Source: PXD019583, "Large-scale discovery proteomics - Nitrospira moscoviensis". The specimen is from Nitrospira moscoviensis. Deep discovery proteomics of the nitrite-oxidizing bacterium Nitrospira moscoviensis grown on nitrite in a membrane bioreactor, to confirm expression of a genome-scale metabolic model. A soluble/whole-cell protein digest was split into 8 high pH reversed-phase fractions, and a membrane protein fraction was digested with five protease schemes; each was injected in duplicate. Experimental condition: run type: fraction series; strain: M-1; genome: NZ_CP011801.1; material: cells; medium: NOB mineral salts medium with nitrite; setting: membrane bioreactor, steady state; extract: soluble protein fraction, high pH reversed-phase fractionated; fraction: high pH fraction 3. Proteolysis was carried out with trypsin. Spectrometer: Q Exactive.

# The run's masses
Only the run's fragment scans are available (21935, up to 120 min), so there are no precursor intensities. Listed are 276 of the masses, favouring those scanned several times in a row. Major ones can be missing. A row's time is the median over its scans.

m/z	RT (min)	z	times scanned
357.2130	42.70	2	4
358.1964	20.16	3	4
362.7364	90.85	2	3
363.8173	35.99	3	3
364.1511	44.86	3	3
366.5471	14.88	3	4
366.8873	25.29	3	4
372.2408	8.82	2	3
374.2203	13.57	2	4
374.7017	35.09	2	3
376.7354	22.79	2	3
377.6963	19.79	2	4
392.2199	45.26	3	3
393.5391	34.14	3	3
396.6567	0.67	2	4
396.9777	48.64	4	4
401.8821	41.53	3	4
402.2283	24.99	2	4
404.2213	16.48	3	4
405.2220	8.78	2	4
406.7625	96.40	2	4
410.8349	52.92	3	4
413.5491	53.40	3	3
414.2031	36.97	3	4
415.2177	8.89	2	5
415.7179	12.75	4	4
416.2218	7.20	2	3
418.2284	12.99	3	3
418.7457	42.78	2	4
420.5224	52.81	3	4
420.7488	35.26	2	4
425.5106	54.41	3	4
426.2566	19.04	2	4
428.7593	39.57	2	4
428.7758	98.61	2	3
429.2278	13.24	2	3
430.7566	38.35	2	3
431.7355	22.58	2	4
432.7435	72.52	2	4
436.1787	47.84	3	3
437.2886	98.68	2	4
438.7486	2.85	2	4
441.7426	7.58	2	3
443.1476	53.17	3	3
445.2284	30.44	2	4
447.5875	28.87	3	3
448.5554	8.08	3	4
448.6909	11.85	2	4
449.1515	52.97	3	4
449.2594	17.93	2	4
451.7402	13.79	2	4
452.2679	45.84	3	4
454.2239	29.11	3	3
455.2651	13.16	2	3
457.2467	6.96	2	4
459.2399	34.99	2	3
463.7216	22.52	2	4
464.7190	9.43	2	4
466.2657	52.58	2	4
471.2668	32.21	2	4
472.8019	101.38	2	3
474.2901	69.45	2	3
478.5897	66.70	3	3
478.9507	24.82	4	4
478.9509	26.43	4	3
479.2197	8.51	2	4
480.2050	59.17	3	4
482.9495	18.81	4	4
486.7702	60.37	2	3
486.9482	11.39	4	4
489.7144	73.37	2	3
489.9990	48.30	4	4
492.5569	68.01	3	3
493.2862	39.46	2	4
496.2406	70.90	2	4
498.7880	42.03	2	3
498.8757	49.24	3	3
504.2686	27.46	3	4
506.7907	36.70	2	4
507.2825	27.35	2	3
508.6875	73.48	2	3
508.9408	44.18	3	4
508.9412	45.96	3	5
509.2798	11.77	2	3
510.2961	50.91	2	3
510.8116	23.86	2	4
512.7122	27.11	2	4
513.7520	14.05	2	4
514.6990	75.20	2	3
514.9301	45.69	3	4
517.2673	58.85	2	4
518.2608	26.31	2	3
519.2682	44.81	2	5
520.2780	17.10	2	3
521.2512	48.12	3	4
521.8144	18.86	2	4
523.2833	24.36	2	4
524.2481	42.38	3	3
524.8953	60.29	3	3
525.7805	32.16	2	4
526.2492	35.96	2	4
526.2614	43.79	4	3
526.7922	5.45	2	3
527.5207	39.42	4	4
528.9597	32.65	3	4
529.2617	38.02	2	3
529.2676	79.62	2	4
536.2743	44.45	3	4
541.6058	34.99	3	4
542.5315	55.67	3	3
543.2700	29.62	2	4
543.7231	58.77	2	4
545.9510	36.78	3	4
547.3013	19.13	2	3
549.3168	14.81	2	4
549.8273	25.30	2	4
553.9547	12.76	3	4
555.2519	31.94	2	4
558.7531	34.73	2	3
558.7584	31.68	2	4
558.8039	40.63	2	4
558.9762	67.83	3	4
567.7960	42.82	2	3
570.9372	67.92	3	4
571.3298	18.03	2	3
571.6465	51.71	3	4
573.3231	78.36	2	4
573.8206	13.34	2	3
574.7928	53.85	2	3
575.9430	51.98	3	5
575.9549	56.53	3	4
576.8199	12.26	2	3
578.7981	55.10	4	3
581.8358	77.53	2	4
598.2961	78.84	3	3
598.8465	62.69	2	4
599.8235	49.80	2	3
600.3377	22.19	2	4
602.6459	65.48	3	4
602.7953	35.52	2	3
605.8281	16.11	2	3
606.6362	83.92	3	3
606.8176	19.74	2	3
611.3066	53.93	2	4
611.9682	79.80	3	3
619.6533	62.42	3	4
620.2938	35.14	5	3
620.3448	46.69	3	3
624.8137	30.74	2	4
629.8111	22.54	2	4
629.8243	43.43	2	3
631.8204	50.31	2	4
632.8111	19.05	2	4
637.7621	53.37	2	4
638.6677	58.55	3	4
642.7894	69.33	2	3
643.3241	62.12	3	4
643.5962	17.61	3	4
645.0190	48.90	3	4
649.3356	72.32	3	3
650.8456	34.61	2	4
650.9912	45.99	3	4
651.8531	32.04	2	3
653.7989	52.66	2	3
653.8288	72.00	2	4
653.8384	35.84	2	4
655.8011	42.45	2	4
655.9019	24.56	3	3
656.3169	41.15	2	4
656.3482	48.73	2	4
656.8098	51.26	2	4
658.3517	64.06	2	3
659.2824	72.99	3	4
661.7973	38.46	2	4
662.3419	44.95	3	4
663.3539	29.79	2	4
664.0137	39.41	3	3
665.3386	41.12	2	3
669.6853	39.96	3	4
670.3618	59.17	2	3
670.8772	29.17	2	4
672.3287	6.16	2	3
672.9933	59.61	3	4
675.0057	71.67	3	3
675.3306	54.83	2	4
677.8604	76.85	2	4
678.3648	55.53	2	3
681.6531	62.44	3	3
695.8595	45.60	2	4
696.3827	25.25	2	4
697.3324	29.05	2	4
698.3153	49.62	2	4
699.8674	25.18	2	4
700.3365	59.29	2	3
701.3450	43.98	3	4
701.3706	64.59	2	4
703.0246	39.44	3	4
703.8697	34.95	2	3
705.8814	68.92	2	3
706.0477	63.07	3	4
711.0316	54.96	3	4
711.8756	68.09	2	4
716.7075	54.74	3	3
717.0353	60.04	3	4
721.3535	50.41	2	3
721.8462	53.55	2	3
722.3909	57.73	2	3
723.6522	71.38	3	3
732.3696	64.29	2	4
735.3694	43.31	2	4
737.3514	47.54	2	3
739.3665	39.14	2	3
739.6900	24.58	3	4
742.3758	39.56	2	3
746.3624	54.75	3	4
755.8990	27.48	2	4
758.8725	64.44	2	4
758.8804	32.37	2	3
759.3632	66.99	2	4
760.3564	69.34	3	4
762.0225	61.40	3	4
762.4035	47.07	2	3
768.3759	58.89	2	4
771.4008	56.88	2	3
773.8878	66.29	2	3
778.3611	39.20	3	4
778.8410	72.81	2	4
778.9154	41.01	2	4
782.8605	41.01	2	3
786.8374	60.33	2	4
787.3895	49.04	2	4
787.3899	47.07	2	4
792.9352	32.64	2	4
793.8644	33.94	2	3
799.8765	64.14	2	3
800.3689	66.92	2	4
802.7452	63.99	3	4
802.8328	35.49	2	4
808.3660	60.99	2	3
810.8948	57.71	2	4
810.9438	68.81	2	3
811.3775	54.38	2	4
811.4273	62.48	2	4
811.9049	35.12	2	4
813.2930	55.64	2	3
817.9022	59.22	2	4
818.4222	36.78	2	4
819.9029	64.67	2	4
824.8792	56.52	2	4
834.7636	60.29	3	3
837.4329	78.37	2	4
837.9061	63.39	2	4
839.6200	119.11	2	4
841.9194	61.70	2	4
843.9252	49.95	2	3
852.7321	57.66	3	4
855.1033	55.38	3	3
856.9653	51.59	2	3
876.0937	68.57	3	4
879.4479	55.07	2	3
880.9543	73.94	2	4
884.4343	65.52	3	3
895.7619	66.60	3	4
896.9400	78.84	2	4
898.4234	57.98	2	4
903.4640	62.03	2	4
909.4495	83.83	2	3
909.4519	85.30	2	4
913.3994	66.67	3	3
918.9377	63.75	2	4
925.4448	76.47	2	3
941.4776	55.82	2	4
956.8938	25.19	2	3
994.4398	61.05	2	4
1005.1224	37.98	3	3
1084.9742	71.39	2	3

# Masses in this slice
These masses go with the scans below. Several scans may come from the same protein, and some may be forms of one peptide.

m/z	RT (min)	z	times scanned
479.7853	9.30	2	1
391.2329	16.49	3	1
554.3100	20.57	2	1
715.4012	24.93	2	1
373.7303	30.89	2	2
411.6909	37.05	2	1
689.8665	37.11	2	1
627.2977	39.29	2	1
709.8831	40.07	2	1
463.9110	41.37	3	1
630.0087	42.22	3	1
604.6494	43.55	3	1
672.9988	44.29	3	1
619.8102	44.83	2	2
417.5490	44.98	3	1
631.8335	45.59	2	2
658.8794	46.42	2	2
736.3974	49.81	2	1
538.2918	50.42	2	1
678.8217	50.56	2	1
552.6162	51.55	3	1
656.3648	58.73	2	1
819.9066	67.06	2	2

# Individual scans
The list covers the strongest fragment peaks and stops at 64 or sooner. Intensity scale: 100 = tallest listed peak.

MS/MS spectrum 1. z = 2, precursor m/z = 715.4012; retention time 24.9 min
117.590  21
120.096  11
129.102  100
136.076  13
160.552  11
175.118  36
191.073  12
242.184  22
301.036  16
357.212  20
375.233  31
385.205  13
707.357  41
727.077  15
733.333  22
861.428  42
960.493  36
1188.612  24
Shortlist: {"LKDIVKDQDLSR": "98%"}
Protein: ATP-dependent protease ATPase subunit HslU (hslU, A0A0K2G716)
Peak assignments: y1 (175.118), y3 (375.233), y6 (733.333), y7 (861.428), y8 (960.493), y10 (1188.612), b2 (242.184), b3 (357.212)

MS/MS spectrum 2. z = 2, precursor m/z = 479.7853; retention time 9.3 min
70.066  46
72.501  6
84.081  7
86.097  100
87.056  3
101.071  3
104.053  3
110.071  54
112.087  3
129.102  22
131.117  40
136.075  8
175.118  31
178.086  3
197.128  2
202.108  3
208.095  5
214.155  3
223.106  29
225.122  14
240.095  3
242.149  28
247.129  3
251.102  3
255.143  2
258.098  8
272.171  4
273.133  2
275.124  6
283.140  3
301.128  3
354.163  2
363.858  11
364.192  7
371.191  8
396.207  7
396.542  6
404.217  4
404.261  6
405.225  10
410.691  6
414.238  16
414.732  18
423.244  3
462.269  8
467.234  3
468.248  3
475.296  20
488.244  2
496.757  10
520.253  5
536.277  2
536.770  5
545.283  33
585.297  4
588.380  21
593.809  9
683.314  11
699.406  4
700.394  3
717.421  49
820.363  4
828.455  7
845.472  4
Shortlist: {"LQEIATKR": "99%"}
Protein: DUF5069 domain-containing protein (NITMOv2_3723, A0A0K2GGM7)
Peak assignments: y1 (175.118), y3 (404.261), y4 (475.296), y5 (588.380), y6 (717.421), y7 (845.472), y7^2 (423.244), b2 (242.149), b3 (371.191), y6-H2O (699.406), y6-NH3 (700.394), y7-NH3 (828.455), y7-H2O^2 (414.238), y7-NH3^2 (414.732), b2-NH3 (225.122), b3-NH3 (354.163), a2 (214.155), K-NH3 immonium (84.081), L/I immonium (86.097), Q immonium (101.071), R-NH3 immonium (112.087)

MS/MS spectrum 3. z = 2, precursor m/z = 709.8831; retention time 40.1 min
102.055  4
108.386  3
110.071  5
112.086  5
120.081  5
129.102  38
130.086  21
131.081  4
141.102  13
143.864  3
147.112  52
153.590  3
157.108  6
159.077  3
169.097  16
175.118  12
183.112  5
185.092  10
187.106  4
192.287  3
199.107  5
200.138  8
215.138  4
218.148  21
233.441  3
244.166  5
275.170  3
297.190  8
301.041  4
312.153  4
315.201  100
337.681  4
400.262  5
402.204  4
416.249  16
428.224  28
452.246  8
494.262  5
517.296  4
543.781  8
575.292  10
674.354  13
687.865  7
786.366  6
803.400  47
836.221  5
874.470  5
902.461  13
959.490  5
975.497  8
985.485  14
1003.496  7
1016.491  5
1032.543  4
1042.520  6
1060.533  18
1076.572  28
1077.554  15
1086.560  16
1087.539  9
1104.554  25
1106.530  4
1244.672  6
Shortlist: {"RVGDFVEVTTPAK": "99%"}
Protein: Transcription elongation factor GreA (greA, A0A0K2GFI0)
Peak assignments: y1 (147.112), y2 (218.148), y3 (315.201), y4 (416.249), y5 (517.296), b4 (428.224), b5 (575.292), b6 (674.354), b6^2 (337.681), b7 (803.400), b7^2 (402.204), b8 (902.461), b10 (1104.554), y1-H2O (129.102), y1-NH3 (130.086), y2-H2O (200.138), y3-H2O (297.190), b7-NH3 (786.366), b10-H2O (1086.560), b10-NH3 (1087.539), b10-H2O^2 (543.781), a8 (874.470), a10 (1076.572), PA-CO internal (141.102), PA internal (169.097), TP internal (199.107), E immonium (102.055), R-NH3 immonium (112.086), F immonium (120.081)

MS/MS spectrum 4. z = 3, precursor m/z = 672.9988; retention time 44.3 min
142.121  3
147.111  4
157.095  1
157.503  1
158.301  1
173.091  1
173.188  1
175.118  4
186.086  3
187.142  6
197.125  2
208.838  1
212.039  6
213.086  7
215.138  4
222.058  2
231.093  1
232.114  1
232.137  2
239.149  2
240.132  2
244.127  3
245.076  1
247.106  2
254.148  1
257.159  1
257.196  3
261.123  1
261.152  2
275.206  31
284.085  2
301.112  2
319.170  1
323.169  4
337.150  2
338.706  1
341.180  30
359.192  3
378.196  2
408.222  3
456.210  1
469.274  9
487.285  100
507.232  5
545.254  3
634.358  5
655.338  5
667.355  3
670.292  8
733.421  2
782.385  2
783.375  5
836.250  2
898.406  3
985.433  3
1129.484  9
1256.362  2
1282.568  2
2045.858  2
Shortlist: none found

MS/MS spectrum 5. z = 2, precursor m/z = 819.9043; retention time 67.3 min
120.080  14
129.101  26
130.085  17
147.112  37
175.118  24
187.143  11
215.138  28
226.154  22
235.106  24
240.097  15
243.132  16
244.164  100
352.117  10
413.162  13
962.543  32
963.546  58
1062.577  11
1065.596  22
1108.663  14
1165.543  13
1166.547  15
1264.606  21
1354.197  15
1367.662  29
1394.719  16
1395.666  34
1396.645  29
Shortlist: {"(-17.03)-QQLSPDLRDEVMPK": "90%"}
Protein: ATP-dependent protease ATPase subunit HslU (hslU, A0A0K2G716)
Peak assignments: y1 (147.112), y2 (244.164), b2 (240.097), b10 (1165.543), b11 (1264.606), b12 (1395.666), y1-H2O (129.101), y1-NH3 (130.085), y2-H2O (226.154), a12 (1367.662), b10 isotope (1166.547)

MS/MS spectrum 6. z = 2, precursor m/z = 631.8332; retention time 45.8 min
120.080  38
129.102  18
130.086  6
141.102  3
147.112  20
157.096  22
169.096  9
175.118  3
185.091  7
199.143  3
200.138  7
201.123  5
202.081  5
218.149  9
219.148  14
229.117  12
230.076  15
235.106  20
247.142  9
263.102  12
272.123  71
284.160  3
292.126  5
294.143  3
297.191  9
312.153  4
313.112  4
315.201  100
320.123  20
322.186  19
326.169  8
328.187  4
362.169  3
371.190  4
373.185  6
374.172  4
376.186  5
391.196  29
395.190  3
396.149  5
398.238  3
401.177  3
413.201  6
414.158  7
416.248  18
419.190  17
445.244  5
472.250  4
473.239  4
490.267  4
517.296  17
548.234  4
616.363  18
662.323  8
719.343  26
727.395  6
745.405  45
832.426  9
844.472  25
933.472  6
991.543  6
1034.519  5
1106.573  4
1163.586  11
Relative to scan 3, the neutral mass is about 156.10 Da lighter. Recurring here: scan 3's y1, y2, y3, y4 and y5. Moved by the same mass: scan 3's b4 to 272.123 (b3 here), b5 to 419.190 (b4 here).
Shortlist: {"VGDFVEVTTPAK": "99%"}
Protein: Transcription elongation factor GreA (greA, A0A0K2GFI0)
Peak assignments: y1 (147.112), y2 (218.149), y3 (315.201), y4 (416.248), y5 (517.296), y6 (616.363), y7 (745.405), y8 (844.472), y9 (991.543), y10 (1106.573), y11 (1163.586), b2 (157.096), b3 (272.123), b4 (419.190), y1-NH3 (130.086), y2-H2O (200.138), y2-NH3 (201.123), y3-H2O (297.191), y4-H2O (398.238), y7-H2O (727.395), b4-H2O (401.177), a2 (129.102), a4 (391.196), PA-CO internal (141.102), PA internal (169.096), FV-CO internal (219.148), VE internal (229.117), DF-CO internal (235.106), FV internal (247.142), DF internal (263.102), GDF internal (320.123), VEV internal (328.187), DFV internal (362.169), TTPA internal (371.190), FVE internal (376.186), F immonium (120.080)
Further peaks fit a co-eluting peptide: NDTTIGPQDFR, charge 2, m/z 632.30; its peaks: y1 (175.118), b2 (230.076), y2 (322.186), y5 (662.323), y6 (719.343), y7 (832.426), y8 (933.472), y9 (1034.519)

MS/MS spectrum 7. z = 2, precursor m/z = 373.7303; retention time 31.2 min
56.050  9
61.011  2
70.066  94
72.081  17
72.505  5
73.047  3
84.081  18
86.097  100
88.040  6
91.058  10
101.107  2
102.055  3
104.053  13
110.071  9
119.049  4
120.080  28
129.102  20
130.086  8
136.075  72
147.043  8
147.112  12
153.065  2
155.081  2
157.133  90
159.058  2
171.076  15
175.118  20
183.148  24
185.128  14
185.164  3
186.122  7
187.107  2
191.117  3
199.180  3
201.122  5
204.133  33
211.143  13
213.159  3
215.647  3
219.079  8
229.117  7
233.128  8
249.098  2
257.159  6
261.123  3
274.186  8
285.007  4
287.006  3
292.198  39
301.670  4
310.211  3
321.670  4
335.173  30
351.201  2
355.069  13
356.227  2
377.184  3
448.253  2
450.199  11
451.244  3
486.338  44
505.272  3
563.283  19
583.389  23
Shortlist: unassigned

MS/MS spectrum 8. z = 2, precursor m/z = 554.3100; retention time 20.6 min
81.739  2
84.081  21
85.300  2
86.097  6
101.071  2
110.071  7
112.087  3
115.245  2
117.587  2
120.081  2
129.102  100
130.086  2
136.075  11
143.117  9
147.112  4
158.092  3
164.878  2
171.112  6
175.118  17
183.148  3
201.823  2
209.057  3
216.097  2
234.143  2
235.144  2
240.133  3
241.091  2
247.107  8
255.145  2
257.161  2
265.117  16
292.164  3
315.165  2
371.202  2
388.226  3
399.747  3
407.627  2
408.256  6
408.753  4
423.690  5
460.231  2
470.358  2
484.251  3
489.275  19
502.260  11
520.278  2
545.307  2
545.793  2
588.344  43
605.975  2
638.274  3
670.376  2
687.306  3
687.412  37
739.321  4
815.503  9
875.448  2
Shortlist: {"EYKVVTNVR": "99%"}
Protein: NIL domain-containing protein (NITMOv2_2401, A0A0K2GCX8)
Peak assignments: y1 (175.118), y3 (388.226), y4 (489.275), y5 (588.344), y6 (687.412), y7 (815.503), y7^2 (408.256), b4 (520.278), y1-NH3 (158.092), y2-NH3 (257.161), y3-NH3 (371.202), y7-NH3^2 (399.747), b4-H2O (502.260), a2 (265.117), prec-H2O^2 (545.307), prec-NH3^2 (545.793), TN internal (216.097), YK internal (292.164), VTN internal (315.165), K-NH3 immonium (84.081), R-NH3 immonium (112.087), Y immonium (136.075)

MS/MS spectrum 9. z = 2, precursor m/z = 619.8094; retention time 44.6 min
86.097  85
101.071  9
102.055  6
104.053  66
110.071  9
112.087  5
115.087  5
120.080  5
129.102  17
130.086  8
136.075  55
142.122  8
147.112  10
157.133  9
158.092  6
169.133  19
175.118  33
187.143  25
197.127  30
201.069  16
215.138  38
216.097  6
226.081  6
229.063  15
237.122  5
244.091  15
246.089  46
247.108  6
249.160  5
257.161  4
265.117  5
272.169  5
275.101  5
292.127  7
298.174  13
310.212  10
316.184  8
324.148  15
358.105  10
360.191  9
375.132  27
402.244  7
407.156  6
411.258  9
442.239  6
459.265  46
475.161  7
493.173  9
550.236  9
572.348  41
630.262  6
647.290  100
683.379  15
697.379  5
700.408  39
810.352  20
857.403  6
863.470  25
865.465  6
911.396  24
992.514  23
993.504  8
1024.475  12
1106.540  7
Shortlist: {"MNEYQIGGGLR as its M+1 isotope": "90%"}
Protein: Uncharacterized protein (NITMOv2_0240, A0A0K2G737)
Peak assignments: y1 (175.118), y4 (402.244), y5 (459.265), y6 (572.348), y7 (700.408), y8 (863.470), y9 (992.514), b2 (246.089), b3 (375.132), y1-NH3 (158.092), y5-NH3 (442.239), y7-NH3 (683.379), b2-NH3 (229.063), b3-NH3 (358.105), NE-CO internal (216.097), NE-H2O internal (226.081), NE internal (244.091), YQ internal (292.127), NEY internal (407.156), L/I immonium (86.097), Q immonium (101.071), E immonium (102.055), M immonium (104.053), R-NH3 immonium (112.087), Y immonium (136.075)

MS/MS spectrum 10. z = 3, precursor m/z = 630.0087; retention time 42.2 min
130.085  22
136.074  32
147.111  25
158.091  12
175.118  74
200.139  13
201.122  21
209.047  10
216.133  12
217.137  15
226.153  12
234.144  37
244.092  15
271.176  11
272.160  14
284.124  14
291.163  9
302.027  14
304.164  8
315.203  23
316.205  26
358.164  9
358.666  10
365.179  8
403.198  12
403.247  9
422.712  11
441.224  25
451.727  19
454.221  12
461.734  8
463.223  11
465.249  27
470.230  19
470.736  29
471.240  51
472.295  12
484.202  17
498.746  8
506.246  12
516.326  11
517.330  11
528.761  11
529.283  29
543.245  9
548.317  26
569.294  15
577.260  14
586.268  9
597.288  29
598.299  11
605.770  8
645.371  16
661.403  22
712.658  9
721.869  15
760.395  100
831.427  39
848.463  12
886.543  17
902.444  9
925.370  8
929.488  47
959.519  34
Shortlist: {"RVFIEDAKPGEEAIVSK": "99%"}
Protein: Phosphoribosylglycinamide formyltransferase (purN, A0A0K2G999)
Peak assignments: y1 (147.111), y2 (234.144), y5 (517.330), y9 (929.488), y9^2 (465.249), b3 (403.247), b4 (516.326), b5 (645.371), b6 (760.395), b7 (831.427), b8 (959.519), b13^2 (721.869), y1-NH3 (130.085), y2-H2O (216.133), y3-H2O (315.203), PGE internal (284.124), PGEEA internal (484.202), PGEEAI internal (597.288)

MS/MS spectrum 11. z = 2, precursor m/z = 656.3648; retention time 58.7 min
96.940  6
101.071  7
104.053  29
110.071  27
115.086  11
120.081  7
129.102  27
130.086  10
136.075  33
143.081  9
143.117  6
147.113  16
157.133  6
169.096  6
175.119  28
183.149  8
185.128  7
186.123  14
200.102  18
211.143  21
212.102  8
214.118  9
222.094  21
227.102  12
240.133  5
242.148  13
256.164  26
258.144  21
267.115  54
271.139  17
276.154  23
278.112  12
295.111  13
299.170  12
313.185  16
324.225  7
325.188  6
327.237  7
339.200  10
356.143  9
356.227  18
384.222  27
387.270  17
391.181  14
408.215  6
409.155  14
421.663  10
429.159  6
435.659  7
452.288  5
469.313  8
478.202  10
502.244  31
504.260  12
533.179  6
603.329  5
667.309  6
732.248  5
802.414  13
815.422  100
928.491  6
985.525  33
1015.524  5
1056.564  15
Shortlist: {"AALAGIPSEDIVR": "99%"}
Protein: RND-type efflux transporter, transmembrane pump (NITMOv2_3976, A0A0K2GHC6)
Peak assignments: y1 (175.119), y3 (387.270), y7 (815.422), y7^2 (408.215), y9 (985.525), y10 (1056.564), b2 (143.081), b3 (256.164), b5 (384.222), a2 (115.086), a5 (356.227), LAG internal (242.148), ALAG internal (313.185), AGIP internal (339.200), PSED internal (429.159)

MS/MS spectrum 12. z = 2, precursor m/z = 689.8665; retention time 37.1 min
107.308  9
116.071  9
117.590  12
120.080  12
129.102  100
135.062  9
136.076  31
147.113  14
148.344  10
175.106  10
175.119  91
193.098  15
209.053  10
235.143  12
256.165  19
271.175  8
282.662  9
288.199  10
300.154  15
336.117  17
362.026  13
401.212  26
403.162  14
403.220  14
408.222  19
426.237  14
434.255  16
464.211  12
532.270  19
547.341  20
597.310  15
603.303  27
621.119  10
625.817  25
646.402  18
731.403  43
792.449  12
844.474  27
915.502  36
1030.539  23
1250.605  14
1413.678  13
Shortlist: {"KGYDALKAELDR": "99%"}
Protein: Transcription elongation factor GreA (greA, A0A0K2GFI0)
Peak assignments: y1 (175.119), y3 (403.220), y4 (532.270), y5 (603.303), y6 (731.403), y7 (844.474), y8 (915.502), y9 (1030.539), y10^2 (597.310), y11 (1250.605), y11^2 (625.817), b4 (464.211), DAL internal (300.154), GYD internal (336.117), Y immonium (136.076)

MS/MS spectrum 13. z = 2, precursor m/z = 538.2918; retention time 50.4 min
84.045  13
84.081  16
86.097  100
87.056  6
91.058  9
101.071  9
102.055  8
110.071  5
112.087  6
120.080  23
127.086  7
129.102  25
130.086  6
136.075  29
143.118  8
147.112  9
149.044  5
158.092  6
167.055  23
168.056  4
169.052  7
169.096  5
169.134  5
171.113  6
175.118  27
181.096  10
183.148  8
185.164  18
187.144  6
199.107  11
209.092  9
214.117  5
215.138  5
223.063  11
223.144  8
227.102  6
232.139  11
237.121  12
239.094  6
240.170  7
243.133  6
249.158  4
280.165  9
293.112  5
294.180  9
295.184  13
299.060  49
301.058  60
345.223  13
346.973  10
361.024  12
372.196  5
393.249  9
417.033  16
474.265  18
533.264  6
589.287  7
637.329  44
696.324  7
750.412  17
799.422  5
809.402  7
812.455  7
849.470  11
Shortlist: {"EPVIYEIGR": "99%"}
Protein: NIL domain-containing protein (NITMOv2_2401, A0A0K2GCX8)
Peak assignments: y1 (175.118), y2 (232.139), y3 (345.223), y4 (474.265), y5 (637.329), y6 (750.412), b2 (227.102), y1-NH3 (158.092), b2-H2O (209.092), a1 (102.055), a2 (199.107), E-H2O immonium (84.045), L/I immonium (86.097), R-NH3 immonium (112.087), Y immonium (136.075)

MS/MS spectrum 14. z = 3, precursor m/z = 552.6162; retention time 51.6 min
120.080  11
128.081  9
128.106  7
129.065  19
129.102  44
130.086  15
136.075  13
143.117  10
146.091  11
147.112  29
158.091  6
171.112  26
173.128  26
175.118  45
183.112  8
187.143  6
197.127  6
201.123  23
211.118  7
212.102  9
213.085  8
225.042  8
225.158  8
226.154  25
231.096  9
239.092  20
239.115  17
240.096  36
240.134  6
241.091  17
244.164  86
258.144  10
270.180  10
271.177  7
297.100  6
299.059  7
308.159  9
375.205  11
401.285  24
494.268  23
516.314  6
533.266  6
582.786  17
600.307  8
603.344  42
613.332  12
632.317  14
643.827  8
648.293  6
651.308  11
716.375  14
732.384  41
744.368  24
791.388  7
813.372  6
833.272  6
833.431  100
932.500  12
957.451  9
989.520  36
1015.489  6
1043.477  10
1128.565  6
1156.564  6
Shortlist: {"QQLSPDLRDEVMPK": "90%"}
Protein: ATP-dependent protease ATPase subunit HslU (hslU, A0A0K2G716)
Peak assignments: y1 (147.112), y2 (244.164), y3 (375.205), y8^2 (494.268), y10^2 (600.307), y11^2 (643.827), y1-H2O (129.102), y1-NH3 (130.086), y2-H2O (226.154), b2-H2O (239.115), b2-NH3 (240.096), b6-H2O (651.308), b10-H2O^2 (582.786), b11-H2O^2 (632.317)

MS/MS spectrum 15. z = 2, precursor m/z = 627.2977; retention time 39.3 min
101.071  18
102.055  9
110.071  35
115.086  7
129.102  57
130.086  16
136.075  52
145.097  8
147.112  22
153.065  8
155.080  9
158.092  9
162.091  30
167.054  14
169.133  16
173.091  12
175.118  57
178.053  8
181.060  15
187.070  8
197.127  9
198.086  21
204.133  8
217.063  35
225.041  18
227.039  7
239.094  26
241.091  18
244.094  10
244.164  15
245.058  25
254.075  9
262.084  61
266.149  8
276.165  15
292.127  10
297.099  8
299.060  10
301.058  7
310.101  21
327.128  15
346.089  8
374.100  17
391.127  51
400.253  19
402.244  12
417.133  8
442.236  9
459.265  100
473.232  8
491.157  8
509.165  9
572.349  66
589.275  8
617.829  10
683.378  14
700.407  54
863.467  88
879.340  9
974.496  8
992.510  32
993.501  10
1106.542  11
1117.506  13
Shortlist: {"M(+15.99)NEYQIGGGLR": "99%"}
Protein: Uncharacterized protein (NITMOv2_0240, A0A0K2G737)
Peak assignments: y1 (175.118), y4 (402.244), y5 (459.265), y6 (572.349), y7 (700.407), y8 (863.467), y9 (992.510), b2 (262.084), b3 (391.127), y1-NH3 (158.092), y5-NH3 (442.236), y7-NH3 (683.378), y9-H2O (974.496), b2-CH4SO (198.086), b2-NH3 (245.058), b3-CH4SO (327.128), b3-NH3 (374.100), YQ internal (292.127), Q immonium (101.071), E immonium (102.055), Y immonium (136.075)

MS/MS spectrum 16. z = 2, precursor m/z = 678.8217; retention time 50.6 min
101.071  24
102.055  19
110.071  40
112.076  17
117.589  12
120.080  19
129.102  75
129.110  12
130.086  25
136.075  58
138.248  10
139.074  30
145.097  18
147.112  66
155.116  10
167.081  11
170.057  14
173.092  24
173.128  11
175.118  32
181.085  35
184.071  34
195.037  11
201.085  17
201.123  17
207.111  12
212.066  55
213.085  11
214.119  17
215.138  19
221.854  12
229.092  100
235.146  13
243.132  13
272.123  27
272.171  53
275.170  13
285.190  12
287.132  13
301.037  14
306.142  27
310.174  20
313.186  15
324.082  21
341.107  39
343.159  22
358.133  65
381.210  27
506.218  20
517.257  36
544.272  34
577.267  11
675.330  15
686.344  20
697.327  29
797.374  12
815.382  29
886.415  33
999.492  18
Shortlist: {"NNELAEAAYAYK": "99%"}
Protein: Uncharacterized protein (NITMOv2_0555, A0A0K2G7P9)
Peak assignments: y1 (147.112), y2 (310.174), y3 (381.210), y4 (544.272), y6 (686.344), y7 (815.382), y8 (886.415), y9 (999.492), b2 (229.092), b3 (358.133), y1-H2O (129.102), y1-NH3 (130.086), y7-H2O (797.374), b2-NH3 (212.066), b3-NH3 (341.107), AEA internal (272.123), AAY internal (306.142), AEAA internal (343.159), E immonium (102.055), Y immonium (136.075)

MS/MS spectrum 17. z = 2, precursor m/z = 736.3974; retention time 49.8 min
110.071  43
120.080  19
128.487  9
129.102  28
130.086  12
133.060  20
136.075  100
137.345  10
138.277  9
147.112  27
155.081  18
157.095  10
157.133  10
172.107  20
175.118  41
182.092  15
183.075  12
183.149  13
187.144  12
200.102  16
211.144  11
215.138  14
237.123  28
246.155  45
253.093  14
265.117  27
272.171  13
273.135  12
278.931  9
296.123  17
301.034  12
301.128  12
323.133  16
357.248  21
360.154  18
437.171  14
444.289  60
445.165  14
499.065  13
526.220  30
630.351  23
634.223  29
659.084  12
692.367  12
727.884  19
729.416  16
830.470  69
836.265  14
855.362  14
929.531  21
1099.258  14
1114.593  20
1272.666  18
Shortlist: {"QAGTNAVTVADGVIR": "99%"}
Protein: RND-type efflux transporter, transmembrane pump (NITMOv2_3976, A0A0K2GHC6)
Peak assignments: y1 (175.118), y4 (444.289), y6 (630.351), y7 (729.416), y8 (830.470), y9 (929.531), y11 (1114.593), y13 (1272.666), b2 (200.102), b2-H2O (182.092), b2-NH3 (183.075), b6-NH3 (526.220), a2 (172.107), prec-NH3^2 (727.884)

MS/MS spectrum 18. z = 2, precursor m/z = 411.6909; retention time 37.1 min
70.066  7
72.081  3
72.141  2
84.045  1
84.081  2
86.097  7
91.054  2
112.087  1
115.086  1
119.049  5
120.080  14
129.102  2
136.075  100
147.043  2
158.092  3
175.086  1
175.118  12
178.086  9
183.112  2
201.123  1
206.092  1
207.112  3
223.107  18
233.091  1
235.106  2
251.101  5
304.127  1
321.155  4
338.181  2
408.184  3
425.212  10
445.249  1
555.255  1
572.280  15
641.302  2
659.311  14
Shortlist: none found

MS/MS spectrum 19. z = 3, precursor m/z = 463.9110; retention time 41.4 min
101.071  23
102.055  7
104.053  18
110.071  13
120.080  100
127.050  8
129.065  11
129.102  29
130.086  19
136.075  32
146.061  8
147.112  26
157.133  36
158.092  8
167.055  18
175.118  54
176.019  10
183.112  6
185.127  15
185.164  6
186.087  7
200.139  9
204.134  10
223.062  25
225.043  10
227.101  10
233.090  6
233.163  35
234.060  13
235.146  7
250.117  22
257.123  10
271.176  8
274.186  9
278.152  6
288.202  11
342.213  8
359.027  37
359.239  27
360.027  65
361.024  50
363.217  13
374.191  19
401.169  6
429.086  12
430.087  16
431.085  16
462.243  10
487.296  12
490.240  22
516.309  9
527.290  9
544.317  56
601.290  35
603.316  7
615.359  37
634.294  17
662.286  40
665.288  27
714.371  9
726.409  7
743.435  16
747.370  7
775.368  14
Shortlist: {"GDFRGEIAGQAIR": "99%"}
Protein: Uncharacterized protein (NITMOv2_1103, A0A0K2G9K0)
Peak assignments: y1 (175.118), y2 (288.202), y3 (359.239), y4 (487.296), y5 (544.317), y6 (615.359), b6 (662.286), b7 (775.368), y1-NH3 (158.092), y2-NH3 (271.176), y3-NH3 (342.213), y5-NH3 (527.290), a6 (634.294), a7 (747.370), AGQ internal (257.123), FRGE internal (490.240), Q immonium (101.071), E immonium (102.055), F immonium (120.080)

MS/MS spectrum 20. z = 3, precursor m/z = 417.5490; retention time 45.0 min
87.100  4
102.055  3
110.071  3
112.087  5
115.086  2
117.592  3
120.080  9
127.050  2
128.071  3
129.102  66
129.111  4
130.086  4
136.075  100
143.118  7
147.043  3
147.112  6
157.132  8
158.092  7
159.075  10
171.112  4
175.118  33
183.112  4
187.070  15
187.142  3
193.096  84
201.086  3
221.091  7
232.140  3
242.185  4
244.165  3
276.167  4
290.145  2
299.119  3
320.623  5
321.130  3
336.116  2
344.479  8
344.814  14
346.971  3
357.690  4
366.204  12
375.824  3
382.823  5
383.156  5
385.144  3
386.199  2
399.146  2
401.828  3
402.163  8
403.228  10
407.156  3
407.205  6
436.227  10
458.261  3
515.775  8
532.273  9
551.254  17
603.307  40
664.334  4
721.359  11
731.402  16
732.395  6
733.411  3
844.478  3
Against scan 12, the neutral mass is about 128.09 Da lighter. Shared peaks include that scan's y1, y3, y4, y5, y6 and y7. Moved by the same mass: scan 12's b4 to 336.116 (b3 here).
Shortlist: {"GYDALKAELDR": "99%"}
Protein: Transcription elongation factor GreA (greA, A0A0K2GFI0)
Peak assignments: y1 (175.118), y2 (290.145), y3 (403.228), y4 (532.273), y5 (603.307), y6 (731.402), y6^2 (366.204), y7 (844.478), y8^2 (458.261), y9^2 (515.775), b2 (221.091), b3 (336.116), b4 (407.156), y1-NH3 (158.092), y3-NH3 (386.199), y6-NH3^2 (357.690), a2 (193.096), DA-CO internal (159.075), DA internal (187.070), AE internal (201.086), LK internal (242.185), E immonium (102.055), R-NH3 immonium (112.087), R immonium (129.111), Y immonium (136.075)

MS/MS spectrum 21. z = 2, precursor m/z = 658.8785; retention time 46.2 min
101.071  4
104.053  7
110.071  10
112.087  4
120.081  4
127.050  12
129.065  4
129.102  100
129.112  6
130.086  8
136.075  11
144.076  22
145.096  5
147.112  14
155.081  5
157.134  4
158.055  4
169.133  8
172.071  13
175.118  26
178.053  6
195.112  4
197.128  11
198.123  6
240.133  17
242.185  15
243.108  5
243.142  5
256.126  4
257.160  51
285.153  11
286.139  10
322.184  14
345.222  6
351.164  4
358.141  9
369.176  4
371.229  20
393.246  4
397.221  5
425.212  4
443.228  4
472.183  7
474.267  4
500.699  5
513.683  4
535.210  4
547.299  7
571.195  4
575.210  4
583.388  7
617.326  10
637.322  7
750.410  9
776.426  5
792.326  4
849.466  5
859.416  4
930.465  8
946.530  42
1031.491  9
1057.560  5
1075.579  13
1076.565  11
Relative to scan 13, this peptide measures about 241.17 Da heavier. Recurring here: scan 13's y1, y3, y4, y5 and y6.
Shortlist: {"IKEPVIYEIGR": "99%"}
Protein: NIL domain-containing protein (NITMOv2_2401, A0A0K2GCX8)
Peak assignments: y1 (175.118), y3 (345.222), y4 (474.267), y5 (637.322), y6 (750.410), y7 (849.466), y8 (946.530), y9 (1075.579), b2 (242.185), b3 (371.229), y9-H2O (1057.560), R-NH3 immonium (112.087), R immonium (129.112), Y immonium (136.075)

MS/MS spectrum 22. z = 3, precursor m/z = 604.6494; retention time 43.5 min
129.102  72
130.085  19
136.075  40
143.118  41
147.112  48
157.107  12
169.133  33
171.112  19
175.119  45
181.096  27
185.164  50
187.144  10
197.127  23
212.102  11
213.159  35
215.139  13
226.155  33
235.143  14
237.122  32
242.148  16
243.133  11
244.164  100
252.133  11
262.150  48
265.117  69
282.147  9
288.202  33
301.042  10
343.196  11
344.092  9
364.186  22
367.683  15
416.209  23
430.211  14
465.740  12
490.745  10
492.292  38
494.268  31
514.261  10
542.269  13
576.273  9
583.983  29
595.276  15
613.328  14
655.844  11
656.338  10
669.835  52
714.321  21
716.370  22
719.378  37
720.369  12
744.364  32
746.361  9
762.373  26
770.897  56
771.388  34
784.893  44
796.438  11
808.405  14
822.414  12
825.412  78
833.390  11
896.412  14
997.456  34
Compared with scan 14, this peptide measures about 156.10 Da heavier. Recurring here: that scan's y1, y2 and y8^2.
Shortlist: {"RQQLSPDLRDEVMPK": "90%"}
Protein: ATP-dependent protease ATPase subunit HslU (hslU, A0A0K2G716)
Peak assignments: y1 (147.112), y2 (244.164), y8^2 (494.268), b5 (613.328), b7 (825.412), b11^2 (669.835), b12^2 (719.378), b13^2 (784.893), y1-H2O (129.102), y1-NH3 (130.085), y2-H2O (226.155), b7-NH3 (808.405), LRDE internal (514.261)

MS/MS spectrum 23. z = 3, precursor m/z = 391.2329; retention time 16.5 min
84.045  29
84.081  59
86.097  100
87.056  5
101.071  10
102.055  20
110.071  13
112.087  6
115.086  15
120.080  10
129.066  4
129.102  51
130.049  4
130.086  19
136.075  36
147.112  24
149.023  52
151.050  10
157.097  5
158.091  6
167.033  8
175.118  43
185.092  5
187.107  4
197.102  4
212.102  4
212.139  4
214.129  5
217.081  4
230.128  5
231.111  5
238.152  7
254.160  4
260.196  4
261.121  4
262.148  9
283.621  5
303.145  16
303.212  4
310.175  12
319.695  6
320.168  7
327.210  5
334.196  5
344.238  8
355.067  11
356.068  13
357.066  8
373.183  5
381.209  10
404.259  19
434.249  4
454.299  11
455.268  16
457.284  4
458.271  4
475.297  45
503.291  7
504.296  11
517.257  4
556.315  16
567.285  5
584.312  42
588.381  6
Relative to scan 2, the neutral mass is about 213.12 Da heavier. The peaks in common include that scan's y1, y3, y4 and y5. Moved by the same mass: scan 2's b2 to 455.268 (b4 here), b3 to 584.312 (b5 here).
Shortlist: {"GRLQEIATKR": "99%"}
Protein: DUF5069 domain-containing protein (NITMOv2_3723, A0A0K2GGM7)
Peak assignments: y1 (175.118), y2 (303.212), y3 (404.259), y4 (475.297), y4^2 (238.152), y5 (588.381), b2 (214.129), b3 (327.210), b4 (455.268), b5 (584.312), y1-NH3 (158.091), y4-H2O (457.284), y4-NH3 (458.271), b2-NH3 (197.102), b5-NH3 (567.285), a5 (556.315), E-H2O immonium (84.045), K-NH3 immonium (84.081), L/I immonium (86.097), Q immonium (101.071), E immonium (102.055), R-NH3 immonium (112.087)

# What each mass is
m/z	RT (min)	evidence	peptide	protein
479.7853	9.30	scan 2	LQEIATKR	DUF5069 domain-containing protein (A0A0K2GGM7)
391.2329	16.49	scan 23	GRLQEIATKR	DUF5069 domain-containing protein (A0A0K2GGM7)
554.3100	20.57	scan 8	EYKVVTNVR	NIL domain-containing protein (A0A0K2GCX8)
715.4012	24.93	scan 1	LKDIVKDQDLSR	hslU
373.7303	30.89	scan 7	no label	-
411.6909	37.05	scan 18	no label	-
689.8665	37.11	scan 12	KGYDALKAELDR	greA
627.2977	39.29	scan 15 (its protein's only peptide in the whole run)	M(+15.99)NEYQIGGGLR	Uncharacterized protein (A0A0K2G737) (rests on one peptide)
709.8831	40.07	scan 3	RVGDFVEVTTPAK	greA
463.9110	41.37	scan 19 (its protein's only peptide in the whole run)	GDFRGEIAGQAIR	Uncharacterized protein (A0A0K2G9K0) (rests on one peptide)
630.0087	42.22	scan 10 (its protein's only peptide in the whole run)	RVFIEDAKPGEEAIVSK	purN (rests on one peptide)
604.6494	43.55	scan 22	RQQLSPDLRDEVMPK	hslU
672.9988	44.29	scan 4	no label	-
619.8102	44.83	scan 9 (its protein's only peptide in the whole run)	MNEYQIGGGLR as its M+1 isotope	Uncharacterized protein (A0A0K2G737) (rests on one peptide)
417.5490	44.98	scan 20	GYDALKAELDR	greA
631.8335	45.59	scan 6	VGDFVEVTTPAK	greA
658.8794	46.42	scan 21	IKEPVIYEIGR	NIL domain-containing protein (A0A0K2GCX8)
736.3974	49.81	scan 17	QAGTNAVTVADGVIR	RND-type efflux transporter, transmembrane pump (A0A0K2GHC6)
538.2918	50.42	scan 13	EPVIYEIGR	NIL domain-containing protein (A0A0K2GCX8)
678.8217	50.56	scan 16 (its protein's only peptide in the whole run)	NNELAEAAYAYK	Uncharacterized protein (A0A0K2G7P9) (rests on one peptide)
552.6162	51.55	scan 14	QQLSPDLRDEVMPK	hslU
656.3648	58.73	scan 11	AALAGIPSEDIVR	RND-type efflux transporter, transmembrane pump (A0A0K2GHC6)
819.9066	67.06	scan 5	(-17.03)-QQLSPDLRDEVMPK	hslU

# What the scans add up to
- Scans 1, 5, 14 and 22: 3 peptides of ATP-dependent protease ATPase subunit HslU (hslU, A0A0K2G716). These scans cover residues 49-63 and 451-462 of its 465 residues.
- Scans 2 and 23: 2 peptides of DUF5069 domain-containing protein (NITMOv2_3723, A0A0K2GGM7). These scans cover residues 111-120 of its 146 residues.
- Scans 3, 6, 12 and 20: 4 peptides of Transcription elongation factor GreA (greA, A0A0K2GFI0). These scans cover residues 8-19 and 132-144 of its 158 residues.
- Scans 8, 13 and 21: 3 peptides of NIL domain-containing protein (NITMOv2_2401, A0A0K2GCX8). These scans cover residues 15-34 of its 79 residues.
- Scans 11 and 17: 2 peptides of RND-type efflux transporter, transmembrane pump (NITMOv2_3976, A0A0K2GHC6). These scans cover residues 310-324 and 754-766 of its 1097 residues.